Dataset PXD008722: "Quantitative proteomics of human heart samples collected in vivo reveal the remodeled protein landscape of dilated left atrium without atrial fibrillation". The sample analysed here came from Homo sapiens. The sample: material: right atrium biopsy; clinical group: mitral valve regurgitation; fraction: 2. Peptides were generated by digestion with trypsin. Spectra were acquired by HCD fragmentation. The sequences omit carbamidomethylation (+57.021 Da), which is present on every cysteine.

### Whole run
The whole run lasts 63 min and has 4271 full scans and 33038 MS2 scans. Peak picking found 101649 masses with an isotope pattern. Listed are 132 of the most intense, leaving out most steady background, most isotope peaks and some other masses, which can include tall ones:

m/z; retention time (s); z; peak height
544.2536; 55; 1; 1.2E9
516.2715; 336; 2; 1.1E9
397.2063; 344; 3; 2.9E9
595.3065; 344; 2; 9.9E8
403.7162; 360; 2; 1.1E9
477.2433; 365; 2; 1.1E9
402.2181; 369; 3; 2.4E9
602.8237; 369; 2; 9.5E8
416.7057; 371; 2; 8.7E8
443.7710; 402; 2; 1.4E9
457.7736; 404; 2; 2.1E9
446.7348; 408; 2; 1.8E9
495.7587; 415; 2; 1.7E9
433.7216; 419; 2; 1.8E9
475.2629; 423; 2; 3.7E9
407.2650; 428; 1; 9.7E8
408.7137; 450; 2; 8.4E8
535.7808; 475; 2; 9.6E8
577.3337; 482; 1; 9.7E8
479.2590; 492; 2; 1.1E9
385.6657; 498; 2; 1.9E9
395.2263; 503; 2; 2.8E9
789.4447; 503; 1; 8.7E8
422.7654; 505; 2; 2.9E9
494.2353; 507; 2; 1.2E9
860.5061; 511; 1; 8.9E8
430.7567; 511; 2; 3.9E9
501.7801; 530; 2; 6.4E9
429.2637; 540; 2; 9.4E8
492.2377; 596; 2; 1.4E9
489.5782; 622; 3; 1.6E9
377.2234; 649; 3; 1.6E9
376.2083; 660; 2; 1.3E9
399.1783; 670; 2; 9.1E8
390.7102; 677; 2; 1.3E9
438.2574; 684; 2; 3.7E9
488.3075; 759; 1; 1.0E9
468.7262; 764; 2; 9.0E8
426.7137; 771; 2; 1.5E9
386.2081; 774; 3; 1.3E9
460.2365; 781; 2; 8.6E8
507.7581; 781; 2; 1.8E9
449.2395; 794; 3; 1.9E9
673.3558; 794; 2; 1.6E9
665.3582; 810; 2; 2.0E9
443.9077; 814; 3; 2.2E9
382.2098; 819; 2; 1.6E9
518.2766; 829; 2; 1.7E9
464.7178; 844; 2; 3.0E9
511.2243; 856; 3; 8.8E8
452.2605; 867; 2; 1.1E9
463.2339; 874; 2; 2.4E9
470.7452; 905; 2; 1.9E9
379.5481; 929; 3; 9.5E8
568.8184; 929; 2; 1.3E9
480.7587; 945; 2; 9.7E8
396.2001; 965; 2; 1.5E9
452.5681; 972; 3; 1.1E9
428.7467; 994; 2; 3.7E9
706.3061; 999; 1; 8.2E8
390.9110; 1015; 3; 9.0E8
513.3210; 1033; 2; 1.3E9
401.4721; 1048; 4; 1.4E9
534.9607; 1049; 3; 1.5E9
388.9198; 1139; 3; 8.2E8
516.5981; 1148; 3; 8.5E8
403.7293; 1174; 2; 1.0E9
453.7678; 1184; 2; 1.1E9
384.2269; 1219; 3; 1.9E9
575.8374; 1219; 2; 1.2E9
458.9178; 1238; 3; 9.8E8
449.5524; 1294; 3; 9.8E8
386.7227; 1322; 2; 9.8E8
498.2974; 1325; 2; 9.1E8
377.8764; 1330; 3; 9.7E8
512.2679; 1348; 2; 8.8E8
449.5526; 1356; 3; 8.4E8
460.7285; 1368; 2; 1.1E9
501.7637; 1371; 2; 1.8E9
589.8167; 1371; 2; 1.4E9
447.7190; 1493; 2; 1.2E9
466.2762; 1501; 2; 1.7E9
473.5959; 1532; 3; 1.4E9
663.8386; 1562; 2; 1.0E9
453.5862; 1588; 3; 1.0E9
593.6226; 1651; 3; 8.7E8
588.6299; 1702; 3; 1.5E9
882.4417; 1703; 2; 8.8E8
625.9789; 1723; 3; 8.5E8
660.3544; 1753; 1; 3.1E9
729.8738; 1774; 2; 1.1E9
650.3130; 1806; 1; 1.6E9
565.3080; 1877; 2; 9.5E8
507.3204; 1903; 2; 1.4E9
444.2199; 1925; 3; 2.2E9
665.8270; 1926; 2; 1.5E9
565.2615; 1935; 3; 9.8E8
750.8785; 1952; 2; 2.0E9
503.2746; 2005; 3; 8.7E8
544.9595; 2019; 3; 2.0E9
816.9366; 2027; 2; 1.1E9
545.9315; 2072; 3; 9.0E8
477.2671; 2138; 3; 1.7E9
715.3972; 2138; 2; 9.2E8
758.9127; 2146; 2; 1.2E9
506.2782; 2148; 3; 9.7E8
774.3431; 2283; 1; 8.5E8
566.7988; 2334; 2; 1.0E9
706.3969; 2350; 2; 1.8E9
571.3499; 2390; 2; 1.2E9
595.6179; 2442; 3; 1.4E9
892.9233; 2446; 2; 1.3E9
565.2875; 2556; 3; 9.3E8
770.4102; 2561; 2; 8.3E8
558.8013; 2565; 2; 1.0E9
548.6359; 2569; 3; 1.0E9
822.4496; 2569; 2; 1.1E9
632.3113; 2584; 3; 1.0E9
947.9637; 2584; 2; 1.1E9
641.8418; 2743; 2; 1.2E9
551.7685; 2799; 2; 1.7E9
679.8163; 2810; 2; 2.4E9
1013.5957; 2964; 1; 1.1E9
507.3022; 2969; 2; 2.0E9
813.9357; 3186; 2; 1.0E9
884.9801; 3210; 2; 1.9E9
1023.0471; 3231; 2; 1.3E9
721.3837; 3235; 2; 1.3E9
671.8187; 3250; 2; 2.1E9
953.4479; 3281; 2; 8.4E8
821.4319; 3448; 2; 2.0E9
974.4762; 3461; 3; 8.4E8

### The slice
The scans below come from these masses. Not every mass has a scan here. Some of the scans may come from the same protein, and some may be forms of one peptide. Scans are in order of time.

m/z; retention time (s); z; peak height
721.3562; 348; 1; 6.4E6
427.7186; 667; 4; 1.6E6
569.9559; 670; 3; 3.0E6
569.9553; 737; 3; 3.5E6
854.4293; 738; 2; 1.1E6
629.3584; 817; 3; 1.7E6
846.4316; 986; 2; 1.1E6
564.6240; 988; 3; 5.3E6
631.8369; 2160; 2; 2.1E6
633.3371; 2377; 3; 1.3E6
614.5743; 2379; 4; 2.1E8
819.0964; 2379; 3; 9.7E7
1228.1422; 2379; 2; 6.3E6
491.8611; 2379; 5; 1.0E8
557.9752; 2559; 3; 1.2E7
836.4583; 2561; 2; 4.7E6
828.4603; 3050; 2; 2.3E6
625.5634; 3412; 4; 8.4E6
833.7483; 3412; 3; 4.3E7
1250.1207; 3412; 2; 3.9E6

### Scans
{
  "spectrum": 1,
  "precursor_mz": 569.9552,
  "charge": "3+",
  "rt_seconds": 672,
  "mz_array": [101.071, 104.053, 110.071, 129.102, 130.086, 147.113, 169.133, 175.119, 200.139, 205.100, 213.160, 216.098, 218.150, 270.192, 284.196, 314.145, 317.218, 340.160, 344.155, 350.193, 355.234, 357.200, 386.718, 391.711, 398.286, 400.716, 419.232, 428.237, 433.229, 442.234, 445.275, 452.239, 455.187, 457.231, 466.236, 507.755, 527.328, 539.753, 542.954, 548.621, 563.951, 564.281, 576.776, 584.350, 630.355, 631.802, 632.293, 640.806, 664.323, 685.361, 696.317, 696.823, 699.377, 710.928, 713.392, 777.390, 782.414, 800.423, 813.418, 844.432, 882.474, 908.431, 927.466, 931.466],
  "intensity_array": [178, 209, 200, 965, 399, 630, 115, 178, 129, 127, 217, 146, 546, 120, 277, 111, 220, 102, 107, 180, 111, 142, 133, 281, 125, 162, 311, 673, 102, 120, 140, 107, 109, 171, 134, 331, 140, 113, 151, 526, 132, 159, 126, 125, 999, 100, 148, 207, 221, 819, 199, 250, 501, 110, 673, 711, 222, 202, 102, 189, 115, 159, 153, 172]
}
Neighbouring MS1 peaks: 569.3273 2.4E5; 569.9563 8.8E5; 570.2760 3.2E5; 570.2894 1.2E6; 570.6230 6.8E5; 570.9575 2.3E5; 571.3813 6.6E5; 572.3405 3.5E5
Labelled peaks:
mz,ion
147.113,y1
218.150,y2
317.218,y3
445.275,y4
630.355,y6
777.390,y7
908.431,y8
270.192,b2
398.286,b3
527.328,b4
584.350,b5
699.377,b6
350.193,b6++
800.423,b7
400.716,b7++
931.466,b8
466.236,b8++
539.753,b9++
632.293,b11++
696.317,b12++
129.102,y1-H2O
130.086,y1-NH3
200.139,y2-H2O
713.392,y7-CH4SO
844.432,y8-CH4SO
782.414,b7-H2O
391.711,b7-H2O++
457.231,b8-H2O++
548.621,p-CH4SO+++
563.951,p-H2O+++
564.281,p-NH3+++
314.145,internal GQQ
101.071,immonium Q
104.053,immonium M
696.823,b12++ isotope
Candidate peptides:
1. RLKEGDTMM(ox)GQQVAK 0.99
Protein: Prostaglandin reductase 1 (PTGR1, Q14914)

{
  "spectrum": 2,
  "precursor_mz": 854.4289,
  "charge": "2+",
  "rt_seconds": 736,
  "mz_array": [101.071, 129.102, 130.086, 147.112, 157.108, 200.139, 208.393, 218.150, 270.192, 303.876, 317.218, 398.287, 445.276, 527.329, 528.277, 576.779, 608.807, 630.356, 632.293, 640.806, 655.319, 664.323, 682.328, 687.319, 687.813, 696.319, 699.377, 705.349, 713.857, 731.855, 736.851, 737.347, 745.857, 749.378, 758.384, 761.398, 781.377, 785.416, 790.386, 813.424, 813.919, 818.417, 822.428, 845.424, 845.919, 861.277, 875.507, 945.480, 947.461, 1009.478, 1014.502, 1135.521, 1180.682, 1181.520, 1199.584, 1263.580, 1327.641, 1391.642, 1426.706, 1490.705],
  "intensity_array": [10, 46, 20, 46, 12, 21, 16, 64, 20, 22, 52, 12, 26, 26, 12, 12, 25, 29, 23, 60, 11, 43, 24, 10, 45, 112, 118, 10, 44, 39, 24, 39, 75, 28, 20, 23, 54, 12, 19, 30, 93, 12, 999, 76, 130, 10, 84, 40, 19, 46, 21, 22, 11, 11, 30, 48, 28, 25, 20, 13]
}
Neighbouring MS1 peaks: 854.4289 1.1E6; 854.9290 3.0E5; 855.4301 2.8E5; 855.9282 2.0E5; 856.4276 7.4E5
Same neutral mass as scan 1, at another charge. A modification may sit on another residue here, which would move the fragments between the two sites. Recurring here: that scan's b6, b11++, b12++, y1, y2, y3, y4 and y6.
Labelled peaks:
mz,ion
147.112,y1
218.150,y2
317.218,y3
445.276,y4
630.356,y6
761.398,y7
1009.478,y9
1181.520,y11
270.192,b2
398.287,b3
527.329,b4
699.377,b6
947.461,b8
1135.521,b10
1263.580,b11
632.293,b11++
1391.642,b12
696.319,b12++
1490.705,b13
745.857,b13++
781.377,b14++
129.102,y1-H2O
130.086,y1-NH3
200.139,y2-H2O
945.480,y9-CH4SO
1014.502,b9-CH4SO
1199.584,b11-CH4SO
1327.641,b12-CH4SO
687.319,b12-H2O++
687.813,b12-NH3++
1426.706,b13-CH4SO
736.851,b13-H2O++
737.347,b13-NH3++
822.428,p-CH4SO++
845.424,p-H2O++
845.919,p-NH3++
101.071,immonium Q
Candidate peptides:
1. RLKEGDTM(ox)MGQQVAK 0.99
Protein: Prostaglandin reductase 1 (PTGR1, Q14914)

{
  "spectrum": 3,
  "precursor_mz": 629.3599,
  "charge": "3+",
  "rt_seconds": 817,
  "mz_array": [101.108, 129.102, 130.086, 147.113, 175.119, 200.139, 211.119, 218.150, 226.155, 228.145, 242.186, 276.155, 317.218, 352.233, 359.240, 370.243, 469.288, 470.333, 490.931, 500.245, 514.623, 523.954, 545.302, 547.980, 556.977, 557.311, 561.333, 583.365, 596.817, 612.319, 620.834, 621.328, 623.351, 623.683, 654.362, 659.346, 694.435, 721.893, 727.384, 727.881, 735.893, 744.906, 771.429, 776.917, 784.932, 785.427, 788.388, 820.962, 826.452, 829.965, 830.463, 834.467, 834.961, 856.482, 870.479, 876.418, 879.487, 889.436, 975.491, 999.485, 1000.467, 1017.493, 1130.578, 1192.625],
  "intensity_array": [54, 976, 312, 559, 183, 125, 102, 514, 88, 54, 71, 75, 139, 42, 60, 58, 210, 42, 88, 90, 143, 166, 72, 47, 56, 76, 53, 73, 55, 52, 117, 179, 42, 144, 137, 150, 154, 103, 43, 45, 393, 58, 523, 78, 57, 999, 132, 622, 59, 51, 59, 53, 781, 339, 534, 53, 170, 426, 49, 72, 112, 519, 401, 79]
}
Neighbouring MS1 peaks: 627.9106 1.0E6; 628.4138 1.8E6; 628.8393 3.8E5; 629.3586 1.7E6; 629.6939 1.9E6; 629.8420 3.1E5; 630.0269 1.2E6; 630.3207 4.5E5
Labelled peaks:
mz,ion
147.113,y1
218.150,y2
317.218,y3
1192.625,y11
596.817,y11++
744.906,y14++
829.965,y16++
228.145,b2
469.288,b5
694.435,b7
561.333,b11++
654.362,b13++
735.893,b14++
785.427,b15++
834.961,b16++
870.479,b17++
129.102,y1-H2O
130.086,y1-NH3
200.139,y2-H2O
820.962,y16-H2O++
211.119,b2-NH3
727.384,b14-NH3++
776.917,b15-NH3++
826.452,b16-NH3++
623.351,p-H2O+++
623.683,p-NH3+++
226.155,internal PK
101.108,immonium K
727.881,b14-NH3++ isotope
830.463,y16++ isotope
Candidate peptides:
1. ARAVAPKPSSRGEYVVAK 0.99
Protein: NADH dehydrogenase [ubiquinone] iron-sulfur protein 7, mitochondrial (NDUFS7, O75251)

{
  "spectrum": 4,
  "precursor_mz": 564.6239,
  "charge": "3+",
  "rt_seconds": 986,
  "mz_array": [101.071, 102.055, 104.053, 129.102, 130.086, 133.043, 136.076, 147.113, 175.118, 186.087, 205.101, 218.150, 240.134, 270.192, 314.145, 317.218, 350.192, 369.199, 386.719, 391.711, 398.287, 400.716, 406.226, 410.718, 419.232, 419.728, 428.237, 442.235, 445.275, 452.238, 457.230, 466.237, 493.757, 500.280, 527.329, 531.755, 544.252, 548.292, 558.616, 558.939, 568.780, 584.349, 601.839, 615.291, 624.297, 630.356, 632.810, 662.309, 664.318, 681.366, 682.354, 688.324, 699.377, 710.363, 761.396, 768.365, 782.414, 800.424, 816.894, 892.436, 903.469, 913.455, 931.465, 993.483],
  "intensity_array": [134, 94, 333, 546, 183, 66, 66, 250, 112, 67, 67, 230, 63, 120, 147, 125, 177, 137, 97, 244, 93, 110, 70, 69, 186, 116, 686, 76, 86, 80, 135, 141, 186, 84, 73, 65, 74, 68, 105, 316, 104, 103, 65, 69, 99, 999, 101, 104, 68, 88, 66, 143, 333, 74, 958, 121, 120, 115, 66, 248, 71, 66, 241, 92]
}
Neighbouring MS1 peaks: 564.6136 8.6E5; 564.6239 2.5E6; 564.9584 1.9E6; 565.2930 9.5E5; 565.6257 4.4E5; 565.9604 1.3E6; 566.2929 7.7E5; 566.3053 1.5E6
Against scan 2, this peptide measures about 15.99 Da lighter. Shared peaks include that scan's b4, b6, y1, y2, y3, y4, y6 and y7. Shifted by that mass, divided by the ion's charge: scan 2's b8 to 931.465, b11++ to 624.297, b12++ to 688.324, y9 to 993.483.
Labelled peaks:
mz,ion
147.113,y1
218.150,y2
317.218,y3
445.275,y4
630.356,y6
761.396,y7
892.436,y8
993.483,y9
270.192,b2
398.287,b3
527.329,b4
584.349,b5
699.377,b6
350.192,b6++
800.424,b7
400.716,b7++
931.465,b8
466.237,b8++
531.755,b9++
624.297,b11++
688.324,b12++
129.102,y1-H2O
130.086,y1-NH3
681.366,b6-H2O
682.354,b6-NH3
782.414,b7-H2O
391.711,b7-H2O++
913.455,b8-H2O
457.230,b8-H2O++
615.291,b11-H2O++
903.469,a8
558.616,p-H2O+++
186.087,internal GQ
314.145,internal GQQ
101.071,immonium Q
102.055,immonium E
104.053,immonium M
Candidate peptides:
1. RLKEGDTMMGQQVAK 0.99
Protein: Prostaglandin reductase 1 (PTGR1, Q14914)

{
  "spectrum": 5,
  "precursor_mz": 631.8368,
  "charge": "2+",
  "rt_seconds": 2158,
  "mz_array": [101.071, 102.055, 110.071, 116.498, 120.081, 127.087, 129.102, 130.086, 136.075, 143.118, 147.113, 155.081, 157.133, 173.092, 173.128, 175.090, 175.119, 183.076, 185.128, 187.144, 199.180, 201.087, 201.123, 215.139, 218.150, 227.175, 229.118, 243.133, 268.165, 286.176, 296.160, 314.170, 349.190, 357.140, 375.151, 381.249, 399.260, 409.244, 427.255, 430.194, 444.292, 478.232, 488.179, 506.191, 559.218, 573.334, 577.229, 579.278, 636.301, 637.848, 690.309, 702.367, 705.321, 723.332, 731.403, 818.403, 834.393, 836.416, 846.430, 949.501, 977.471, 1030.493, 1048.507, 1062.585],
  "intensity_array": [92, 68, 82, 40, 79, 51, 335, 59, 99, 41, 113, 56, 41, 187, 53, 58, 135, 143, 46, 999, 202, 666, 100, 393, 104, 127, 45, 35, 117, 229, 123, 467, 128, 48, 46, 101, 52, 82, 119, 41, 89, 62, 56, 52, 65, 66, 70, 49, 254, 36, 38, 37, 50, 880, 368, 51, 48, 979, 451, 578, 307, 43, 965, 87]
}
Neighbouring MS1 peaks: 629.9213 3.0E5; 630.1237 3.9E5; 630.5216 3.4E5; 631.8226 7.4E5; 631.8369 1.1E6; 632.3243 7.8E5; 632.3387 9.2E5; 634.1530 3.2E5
Labelled peaks:
mz,ion
147.113,y1
218.150,y2
349.190,y3
478.232,y4
579.278,y5
636.301,y6
723.332,y7
836.416,y8
949.501,y9
1062.585,y10
201.087,b2
314.170,b3
427.255,b4
129.102,y1-H2O
130.086,y1-NH3
201.123,y2-NH3
705.321,y7-H2O
818.403,y8-H2O
183.076,b2-H2O
296.160,b3-H2O
409.244,b4-H2O
102.055,a1
173.092,a2
286.176,a3
399.260,a4
157.133,internal AI-CO
185.128,internal AI
199.180,internal II-CO
227.175,internal II
375.151,internal SGTE
Candidate peptides:
1. EAIIISGTEMAK 0.99
Protein: Bifunctional methylenetetrahydrofolate dehydrogenase/cyclohydrolase 2, mitochondrial (MTHFD2L, Q9H903)

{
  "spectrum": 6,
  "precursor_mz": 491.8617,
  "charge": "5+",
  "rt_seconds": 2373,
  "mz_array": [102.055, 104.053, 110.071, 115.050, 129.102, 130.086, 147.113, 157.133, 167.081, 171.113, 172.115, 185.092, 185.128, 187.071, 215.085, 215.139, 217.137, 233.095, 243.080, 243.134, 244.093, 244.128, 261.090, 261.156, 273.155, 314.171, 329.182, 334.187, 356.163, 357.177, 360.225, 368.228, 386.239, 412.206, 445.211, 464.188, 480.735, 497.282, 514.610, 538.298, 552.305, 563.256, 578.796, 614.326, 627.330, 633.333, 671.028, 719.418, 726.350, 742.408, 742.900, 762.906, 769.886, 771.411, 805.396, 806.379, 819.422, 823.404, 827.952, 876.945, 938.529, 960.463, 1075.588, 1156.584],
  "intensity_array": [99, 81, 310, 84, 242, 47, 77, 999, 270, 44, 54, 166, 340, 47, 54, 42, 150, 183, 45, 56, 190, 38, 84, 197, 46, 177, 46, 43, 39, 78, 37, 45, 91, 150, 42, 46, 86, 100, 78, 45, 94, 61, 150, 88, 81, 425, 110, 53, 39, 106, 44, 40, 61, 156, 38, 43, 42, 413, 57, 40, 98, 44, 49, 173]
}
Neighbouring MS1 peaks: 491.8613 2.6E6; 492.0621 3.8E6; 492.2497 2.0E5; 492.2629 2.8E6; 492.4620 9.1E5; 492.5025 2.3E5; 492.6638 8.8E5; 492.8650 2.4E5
Labelled peaks:
mz,ion
147.113,y1
261.156,y2
360.225,y3
497.282,y4
726.350,y6
823.404,y7
412.206,y7++
960.463,y8
480.735,y8++
1156.584,y10
578.796,y10++
742.900,y13++
771.411,y14++
514.610,y14+++
827.952,y15++
552.305,y15+++
614.326,y17+++
633.333,y18+++
671.028,y19+++
185.128,b2
314.171,b3
445.211,b4
129.102,y1-H2O
130.086,y1-NH3
244.128,y2-NH3
805.396,y7-H2O
806.379,y7-NH3
157.133,a2
115.050,internal GG
171.113,internal LG
187.071,internal GE
215.139,internal IE-CO
233.095,internal EM-CO
243.080,internal EM-H2O
243.134,internal IE
244.093,internal GGE
261.090,internal EM
273.155,internal GSK
334.187,internal PVH
357.177,internal LGGE
386.239,internal LGSK
464.188,internal HPND
563.256,internal PNDHV
102.055,immonium E
104.053,immonium M
110.071,immonium H
Candidate peptides:
1. AIEMLGGELGSKIPVHPNDHVNK 0.99
Protein: Fumarate hydratase, mitochondrial (FH, P07954)

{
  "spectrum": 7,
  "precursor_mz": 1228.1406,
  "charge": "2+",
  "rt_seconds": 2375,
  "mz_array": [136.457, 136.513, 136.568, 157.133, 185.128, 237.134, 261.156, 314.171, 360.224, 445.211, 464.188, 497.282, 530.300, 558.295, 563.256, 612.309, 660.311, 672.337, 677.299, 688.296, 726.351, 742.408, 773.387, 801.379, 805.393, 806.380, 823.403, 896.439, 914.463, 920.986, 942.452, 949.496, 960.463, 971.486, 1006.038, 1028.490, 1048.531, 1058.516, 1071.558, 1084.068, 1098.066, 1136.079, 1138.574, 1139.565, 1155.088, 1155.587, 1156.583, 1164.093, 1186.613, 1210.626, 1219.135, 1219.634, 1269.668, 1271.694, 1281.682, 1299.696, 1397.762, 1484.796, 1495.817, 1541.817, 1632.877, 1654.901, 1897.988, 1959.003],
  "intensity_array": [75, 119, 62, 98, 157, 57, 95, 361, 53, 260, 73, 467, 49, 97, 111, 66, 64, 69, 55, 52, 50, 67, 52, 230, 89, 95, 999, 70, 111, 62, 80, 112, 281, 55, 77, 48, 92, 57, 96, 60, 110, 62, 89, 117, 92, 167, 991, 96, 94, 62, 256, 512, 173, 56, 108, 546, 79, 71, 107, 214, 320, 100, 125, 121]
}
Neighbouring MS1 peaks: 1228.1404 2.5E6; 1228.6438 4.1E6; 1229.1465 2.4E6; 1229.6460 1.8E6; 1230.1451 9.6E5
Same neutral mass as scan 6, in a different charge state and at about the same time. Recurring here: that scan's b4, y2, y3, y4, y6, y7, y8 and y10.
Labelled peaks:
mz,ion
261.156,y2
360.224,y3
497.282,y4
612.309,y5
726.351,y6
823.403,y7
960.463,y8
1156.583,y10
1269.668,y11
1397.762,y12
1484.796,y13
1541.817,y14
1654.901,y15
920.986,y17++
1897.988,y18
949.496,y18++
1006.038,y19++
1071.558,y20++
1136.079,y21++
185.128,b2
314.171,b3
445.211,b4
558.295,b5
672.337,b7
801.379,b8
914.463,b9
971.486,b10
1058.516,b11
1186.613,b12
1299.696,b13
1495.817,b15
1632.877,b16
1959.003,b19
1048.531,b20++
1098.066,b21++
1155.088,b22++
805.393,y7-H2O
806.380,y7-NH3
942.452,y8-H2O
1138.574,y10-H2O
1139.565,y10-NH3
1281.682,b13-H2O
157.133,a2
530.300,a5
773.387,a8
1271.694,a13
1219.135,p-H2O++
1219.634,p-NH3++
237.134,internal VH
464.188,internal HPND
563.256,internal PNDHV
660.311,internal PVHPND
677.299,internal PNDHVN
1155.587,b22++ isotope
Candidate peptides:
1. AIEMLGGELGSKIPVHPNDHVNK 0.99
Protein: Fumarate hydratase, mitochondrial (FH, P07954)

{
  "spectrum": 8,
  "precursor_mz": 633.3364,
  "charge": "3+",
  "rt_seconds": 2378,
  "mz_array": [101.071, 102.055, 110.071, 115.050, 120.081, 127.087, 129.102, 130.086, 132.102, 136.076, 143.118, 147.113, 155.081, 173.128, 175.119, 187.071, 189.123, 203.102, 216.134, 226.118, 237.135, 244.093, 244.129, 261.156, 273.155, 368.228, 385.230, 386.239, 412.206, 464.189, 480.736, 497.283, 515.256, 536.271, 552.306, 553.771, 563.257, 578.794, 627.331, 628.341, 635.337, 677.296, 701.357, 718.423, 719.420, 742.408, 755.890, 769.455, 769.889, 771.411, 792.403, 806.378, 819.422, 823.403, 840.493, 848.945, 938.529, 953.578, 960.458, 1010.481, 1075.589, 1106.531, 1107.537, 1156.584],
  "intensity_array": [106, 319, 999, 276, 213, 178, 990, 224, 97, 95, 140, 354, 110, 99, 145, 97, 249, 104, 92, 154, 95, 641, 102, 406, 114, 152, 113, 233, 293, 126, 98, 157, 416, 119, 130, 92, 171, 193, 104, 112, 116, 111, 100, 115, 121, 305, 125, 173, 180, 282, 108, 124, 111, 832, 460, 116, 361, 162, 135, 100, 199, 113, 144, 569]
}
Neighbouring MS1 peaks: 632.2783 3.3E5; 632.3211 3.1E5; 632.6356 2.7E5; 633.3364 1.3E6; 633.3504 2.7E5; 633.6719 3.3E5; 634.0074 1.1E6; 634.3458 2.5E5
Relative to scan 7, the neutral mass is about 557.28 Da lighter. The two peak together, so the shorter may have broken off the longer in the ion source. Recurring here: scan 7's y2, y4, y7, y8 and y10. Shifted by that mass, divided by the ion's charge: that scan's b8 to 244.093 (b3 here), b13 to 742.408 (b8 here), b15 to 938.529 (b10 here), b16 to 1075.589 (b11 here), b20++ to 769.889 (b15++ here).
Labelled peaks:
mz,ion
147.113,y1
261.156,y2
497.283,y4
823.403,y7
412.206,y7++
960.458,y8
480.736,y8++
1156.584,y10
578.794,y10++
635.337,y11++
771.411,y14++
552.306,y15+++
115.050,b2
244.093,b3
742.408,b8
938.529,b10
1075.589,b11
701.357,b14++
769.889,b15++
819.422,b16++
129.102,y1-H2O
130.086,y1-NH3
244.129,y2-NH3
806.378,y7-NH3
627.331,p-H2O+++
187.071,internal GE
216.134,internal SK
237.135,internal VH
273.155,internal GSK
386.239,internal LGSK
464.189,internal HPND
563.257,internal PNDHV
677.296,internal PNDHVN
102.055,immonium E
110.071,immonium H
Candidate peptides:
1. GGELGSKIPVHPNDHVNK 0.99
Protein: Fumarate hydratase, mitochondrial (FH, P07954)

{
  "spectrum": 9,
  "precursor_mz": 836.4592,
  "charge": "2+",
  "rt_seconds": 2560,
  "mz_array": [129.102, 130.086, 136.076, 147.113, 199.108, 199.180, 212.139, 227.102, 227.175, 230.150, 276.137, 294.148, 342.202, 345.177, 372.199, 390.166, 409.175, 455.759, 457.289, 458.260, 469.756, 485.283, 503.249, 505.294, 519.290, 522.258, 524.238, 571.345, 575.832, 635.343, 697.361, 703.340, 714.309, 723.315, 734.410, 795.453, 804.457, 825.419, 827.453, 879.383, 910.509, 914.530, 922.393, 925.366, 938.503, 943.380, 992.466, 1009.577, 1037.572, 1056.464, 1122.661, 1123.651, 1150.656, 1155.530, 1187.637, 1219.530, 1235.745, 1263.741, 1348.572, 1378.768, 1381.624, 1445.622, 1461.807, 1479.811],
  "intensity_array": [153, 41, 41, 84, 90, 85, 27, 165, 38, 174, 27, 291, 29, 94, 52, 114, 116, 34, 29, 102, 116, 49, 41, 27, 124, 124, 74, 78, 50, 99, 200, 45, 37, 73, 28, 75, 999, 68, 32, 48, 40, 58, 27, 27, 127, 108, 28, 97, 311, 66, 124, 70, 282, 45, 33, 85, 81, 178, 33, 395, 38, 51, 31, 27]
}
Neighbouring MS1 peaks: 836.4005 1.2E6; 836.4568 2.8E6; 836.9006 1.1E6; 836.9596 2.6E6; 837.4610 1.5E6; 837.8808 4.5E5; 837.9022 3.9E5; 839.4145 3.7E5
Labelled peaks:
mz,ion
147.113,y1
294.148,y2
409.175,y3
522.258,y4
635.343,y5
734.410,y6
1187.637,y10
372.199,b4
485.283,b5
697.361,b7
825.419,b8
938.503,b9
469.756,b9++
1037.572,b10
519.290,b10++
1150.656,b11
575.832,b11++
1263.741,b12
1378.768,b13
129.102,y1-H2O
130.086,y1-NH3
230.150,y2-CH4SO
276.137,y2-H2O
345.177,y3-CH4SO
458.260,y4-CH4SO
571.345,y5-CH4SO
1461.807,b14-CH4SO
457.289,a5
910.509,a9
1009.577,a10
1122.661,a11
1235.745,a12
804.457,p-CH4SO++
827.453,p-H2O++
199.180,internal IL-CO
227.175,internal IL
342.202,internal ILD
Candidate peptides:
1. GTGRIPDQLVILDM(ox)K 0.99
Protein: Transmembrane emp24 domain-containing protein 10 (TMED10, P49755)

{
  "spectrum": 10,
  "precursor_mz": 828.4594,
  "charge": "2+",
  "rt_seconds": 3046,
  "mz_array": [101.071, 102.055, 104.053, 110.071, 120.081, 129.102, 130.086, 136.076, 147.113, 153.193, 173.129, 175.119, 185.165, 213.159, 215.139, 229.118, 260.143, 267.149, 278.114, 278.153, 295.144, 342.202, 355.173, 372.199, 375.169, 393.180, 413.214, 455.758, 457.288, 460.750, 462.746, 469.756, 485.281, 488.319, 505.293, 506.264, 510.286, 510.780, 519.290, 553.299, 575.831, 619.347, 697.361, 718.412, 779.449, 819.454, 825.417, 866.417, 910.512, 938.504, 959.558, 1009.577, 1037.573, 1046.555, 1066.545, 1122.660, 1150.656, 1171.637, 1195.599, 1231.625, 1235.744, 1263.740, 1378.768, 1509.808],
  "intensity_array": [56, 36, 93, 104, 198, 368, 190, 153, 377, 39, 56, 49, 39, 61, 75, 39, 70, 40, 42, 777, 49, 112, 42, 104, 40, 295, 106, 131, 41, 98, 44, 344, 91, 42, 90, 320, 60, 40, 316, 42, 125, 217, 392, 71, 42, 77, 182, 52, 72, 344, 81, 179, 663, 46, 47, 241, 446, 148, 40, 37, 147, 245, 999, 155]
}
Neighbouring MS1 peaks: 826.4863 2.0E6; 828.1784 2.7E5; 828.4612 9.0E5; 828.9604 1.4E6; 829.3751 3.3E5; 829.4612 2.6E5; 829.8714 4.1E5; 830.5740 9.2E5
Relative to scan 9, this peptide measures about 16.00 Da lighter. Recurring here: that scan's b9++, b10, b10++, b11, b11++, b12, b13 and y1. Moved by the same mass: that scan's y2 to 278.153, y3 to 393.180, y4 to 506.264, y5 to 619.347, y6 to 718.412.
Labelled peaks:
mz,ion
147.113,y1
278.153,y2
393.180,y3
506.264,y4
619.347,y5
718.412,y6
959.558,y8
1171.637,y10
372.199,b4
485.281,b5
697.361,b7
825.417,b8
413.214,b8++
938.504,b9
469.756,b9++
1037.573,b10
519.290,b10++
1150.656,b11
575.831,b11++
1263.740,b12
1378.768,b13
1509.808,b14
129.102,y1-H2O
130.086,y1-NH3
260.143,y2-H2O
375.169,y3-H2O
355.173,b4-NH3
460.750,b9-H2O++
510.286,b10-H2O++
510.780,b10-NH3++
457.288,a5
910.512,a9
1009.577,a10
1122.660,a11
1235.744,a12
819.454,p-H2O++
185.165,internal LV-CO
213.159,internal LV
229.118,internal LD
342.202,internal ILD
553.299,internal PDQLV
101.071,immonium Q
104.053,immonium M
Candidate peptides:
1. GTGRIPDQLVILDMK 0.99
Protein: Transmembrane emp24 domain-containing protein 10 (TMED10, P49755)

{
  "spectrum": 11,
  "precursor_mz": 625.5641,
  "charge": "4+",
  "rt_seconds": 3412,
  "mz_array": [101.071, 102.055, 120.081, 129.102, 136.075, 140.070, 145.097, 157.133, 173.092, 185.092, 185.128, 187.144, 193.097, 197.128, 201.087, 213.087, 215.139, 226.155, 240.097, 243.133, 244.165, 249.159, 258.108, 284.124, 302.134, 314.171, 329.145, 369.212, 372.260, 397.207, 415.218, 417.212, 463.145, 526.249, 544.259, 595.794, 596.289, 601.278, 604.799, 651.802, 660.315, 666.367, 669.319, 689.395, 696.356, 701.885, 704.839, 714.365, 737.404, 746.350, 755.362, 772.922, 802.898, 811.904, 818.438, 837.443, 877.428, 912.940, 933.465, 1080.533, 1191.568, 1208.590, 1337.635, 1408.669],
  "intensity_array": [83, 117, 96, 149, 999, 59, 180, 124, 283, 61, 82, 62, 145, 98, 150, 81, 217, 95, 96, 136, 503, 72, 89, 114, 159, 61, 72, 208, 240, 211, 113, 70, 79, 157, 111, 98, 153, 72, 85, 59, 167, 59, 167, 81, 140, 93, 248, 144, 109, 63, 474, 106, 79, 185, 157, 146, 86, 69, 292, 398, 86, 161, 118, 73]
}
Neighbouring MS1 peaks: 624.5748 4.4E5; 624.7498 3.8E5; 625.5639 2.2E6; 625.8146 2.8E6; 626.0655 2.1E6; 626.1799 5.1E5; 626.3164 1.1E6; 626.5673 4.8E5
Labelled peaks:
mz,ion
244.165,y2
372.260,y3
689.395,y5
818.438,y6
933.465,y7
1080.533,y8
1208.590,y9
604.799,y9++
1337.635,y10
669.319,y10++
1408.669,y11
704.839,y11++
755.362,y12++
811.904,y13++
302.134,b3
415.218,b4
544.259,b5
714.365,b7
877.428,b8
129.102,y1-H2O
226.155,y2-H2O
1191.568,y9-NH3
595.794,y9-H2O++
596.289,y9-NH3++
660.315,y10-H2O++
746.350,y12-H2O++
802.898,y13-H2O++
912.940,y15-H2O++
213.087,b2-H2O
284.124,b3-H2O
397.207,b4-H2O
526.249,b5-H2O
696.356,b7-H2O
102.055,a1
145.097,internal TA-CO
157.133,internal AI-CO
173.092,internal TA
185.128,internal AI
187.144,internal LT-CO
197.128,internal LT-H2O
201.087,internal AE
215.139,internal LT
240.097,internal EQ-H2O
243.133,internal IE
258.108,internal EQ
314.171,internal AIE
329.145,internal AEQ
463.145,internal DEW(diox)
101.071,immonium Q
120.081,immonium F
136.075,immonium Y
Candidate peptides:
1. ETAIELGYLTAEQFDEW(diox)VKPK 0.85
Protein: Fumarate hydratase, mitochondrial (FH, P07954)

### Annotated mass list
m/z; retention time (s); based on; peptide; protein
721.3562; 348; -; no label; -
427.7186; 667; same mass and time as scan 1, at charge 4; RLKEGDTMM(ox)GQQVAK; PTGR1
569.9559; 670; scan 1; RLKEGDTMM(ox)GQQVAK; PTGR1
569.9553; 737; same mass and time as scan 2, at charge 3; RLKEGDTM(ox)MGQQVAK; PTGR1
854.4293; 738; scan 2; RLKEGDTM(ox)MGQQVAK; PTGR1
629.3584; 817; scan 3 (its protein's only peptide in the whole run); ARAVAPKPSSRGEYVVAK; NDUFS7 (rests on one peptide)
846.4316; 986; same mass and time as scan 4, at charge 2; RLKEGDTMMGQQVAK; PTGR1
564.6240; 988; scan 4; RLKEGDTMMGQQVAK; PTGR1
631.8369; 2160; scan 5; EAIIISGTEMAK; MTHFD2L
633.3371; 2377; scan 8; GGELGSKIPVHPNDHVNK; FH
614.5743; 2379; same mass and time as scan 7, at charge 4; AIEMLGGELGSKIPVHPNDHVNK; FH
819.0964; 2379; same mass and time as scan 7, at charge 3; AIEMLGGELGSKIPVHPNDHVNK; FH
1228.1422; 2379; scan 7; AIEMLGGELGSKIPVHPNDHVNK; FH
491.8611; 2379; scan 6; AIEMLGGELGSKIPVHPNDHVNK; FH
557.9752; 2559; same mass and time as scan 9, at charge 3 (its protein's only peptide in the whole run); GTGRIPDQLVILDM(ox)K; TMED10 (rests on one peptide)
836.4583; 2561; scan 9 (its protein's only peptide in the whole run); GTGRIPDQLVILDM(ox)K; TMED10 (rests on one peptide)
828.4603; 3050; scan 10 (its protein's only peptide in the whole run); GTGRIPDQLVILDMK; TMED10 (rests on one peptide)
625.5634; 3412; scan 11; ETAIELGYLTAEQFDEW(diox)VKPK; FH
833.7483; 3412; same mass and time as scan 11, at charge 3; ETAIELGYLTAEQFDEW(diox)VKPK; FH
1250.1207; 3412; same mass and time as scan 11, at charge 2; ETAIELGYLTAEQFDEW(diox)VKPK; FH

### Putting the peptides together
- Scans 6, 7, 8 and 11: 3 peptides of Fumarate hydratase, mitochondrial (FH, P07954). These scans cover residues 161-183 and 484-504 of its 510 residues.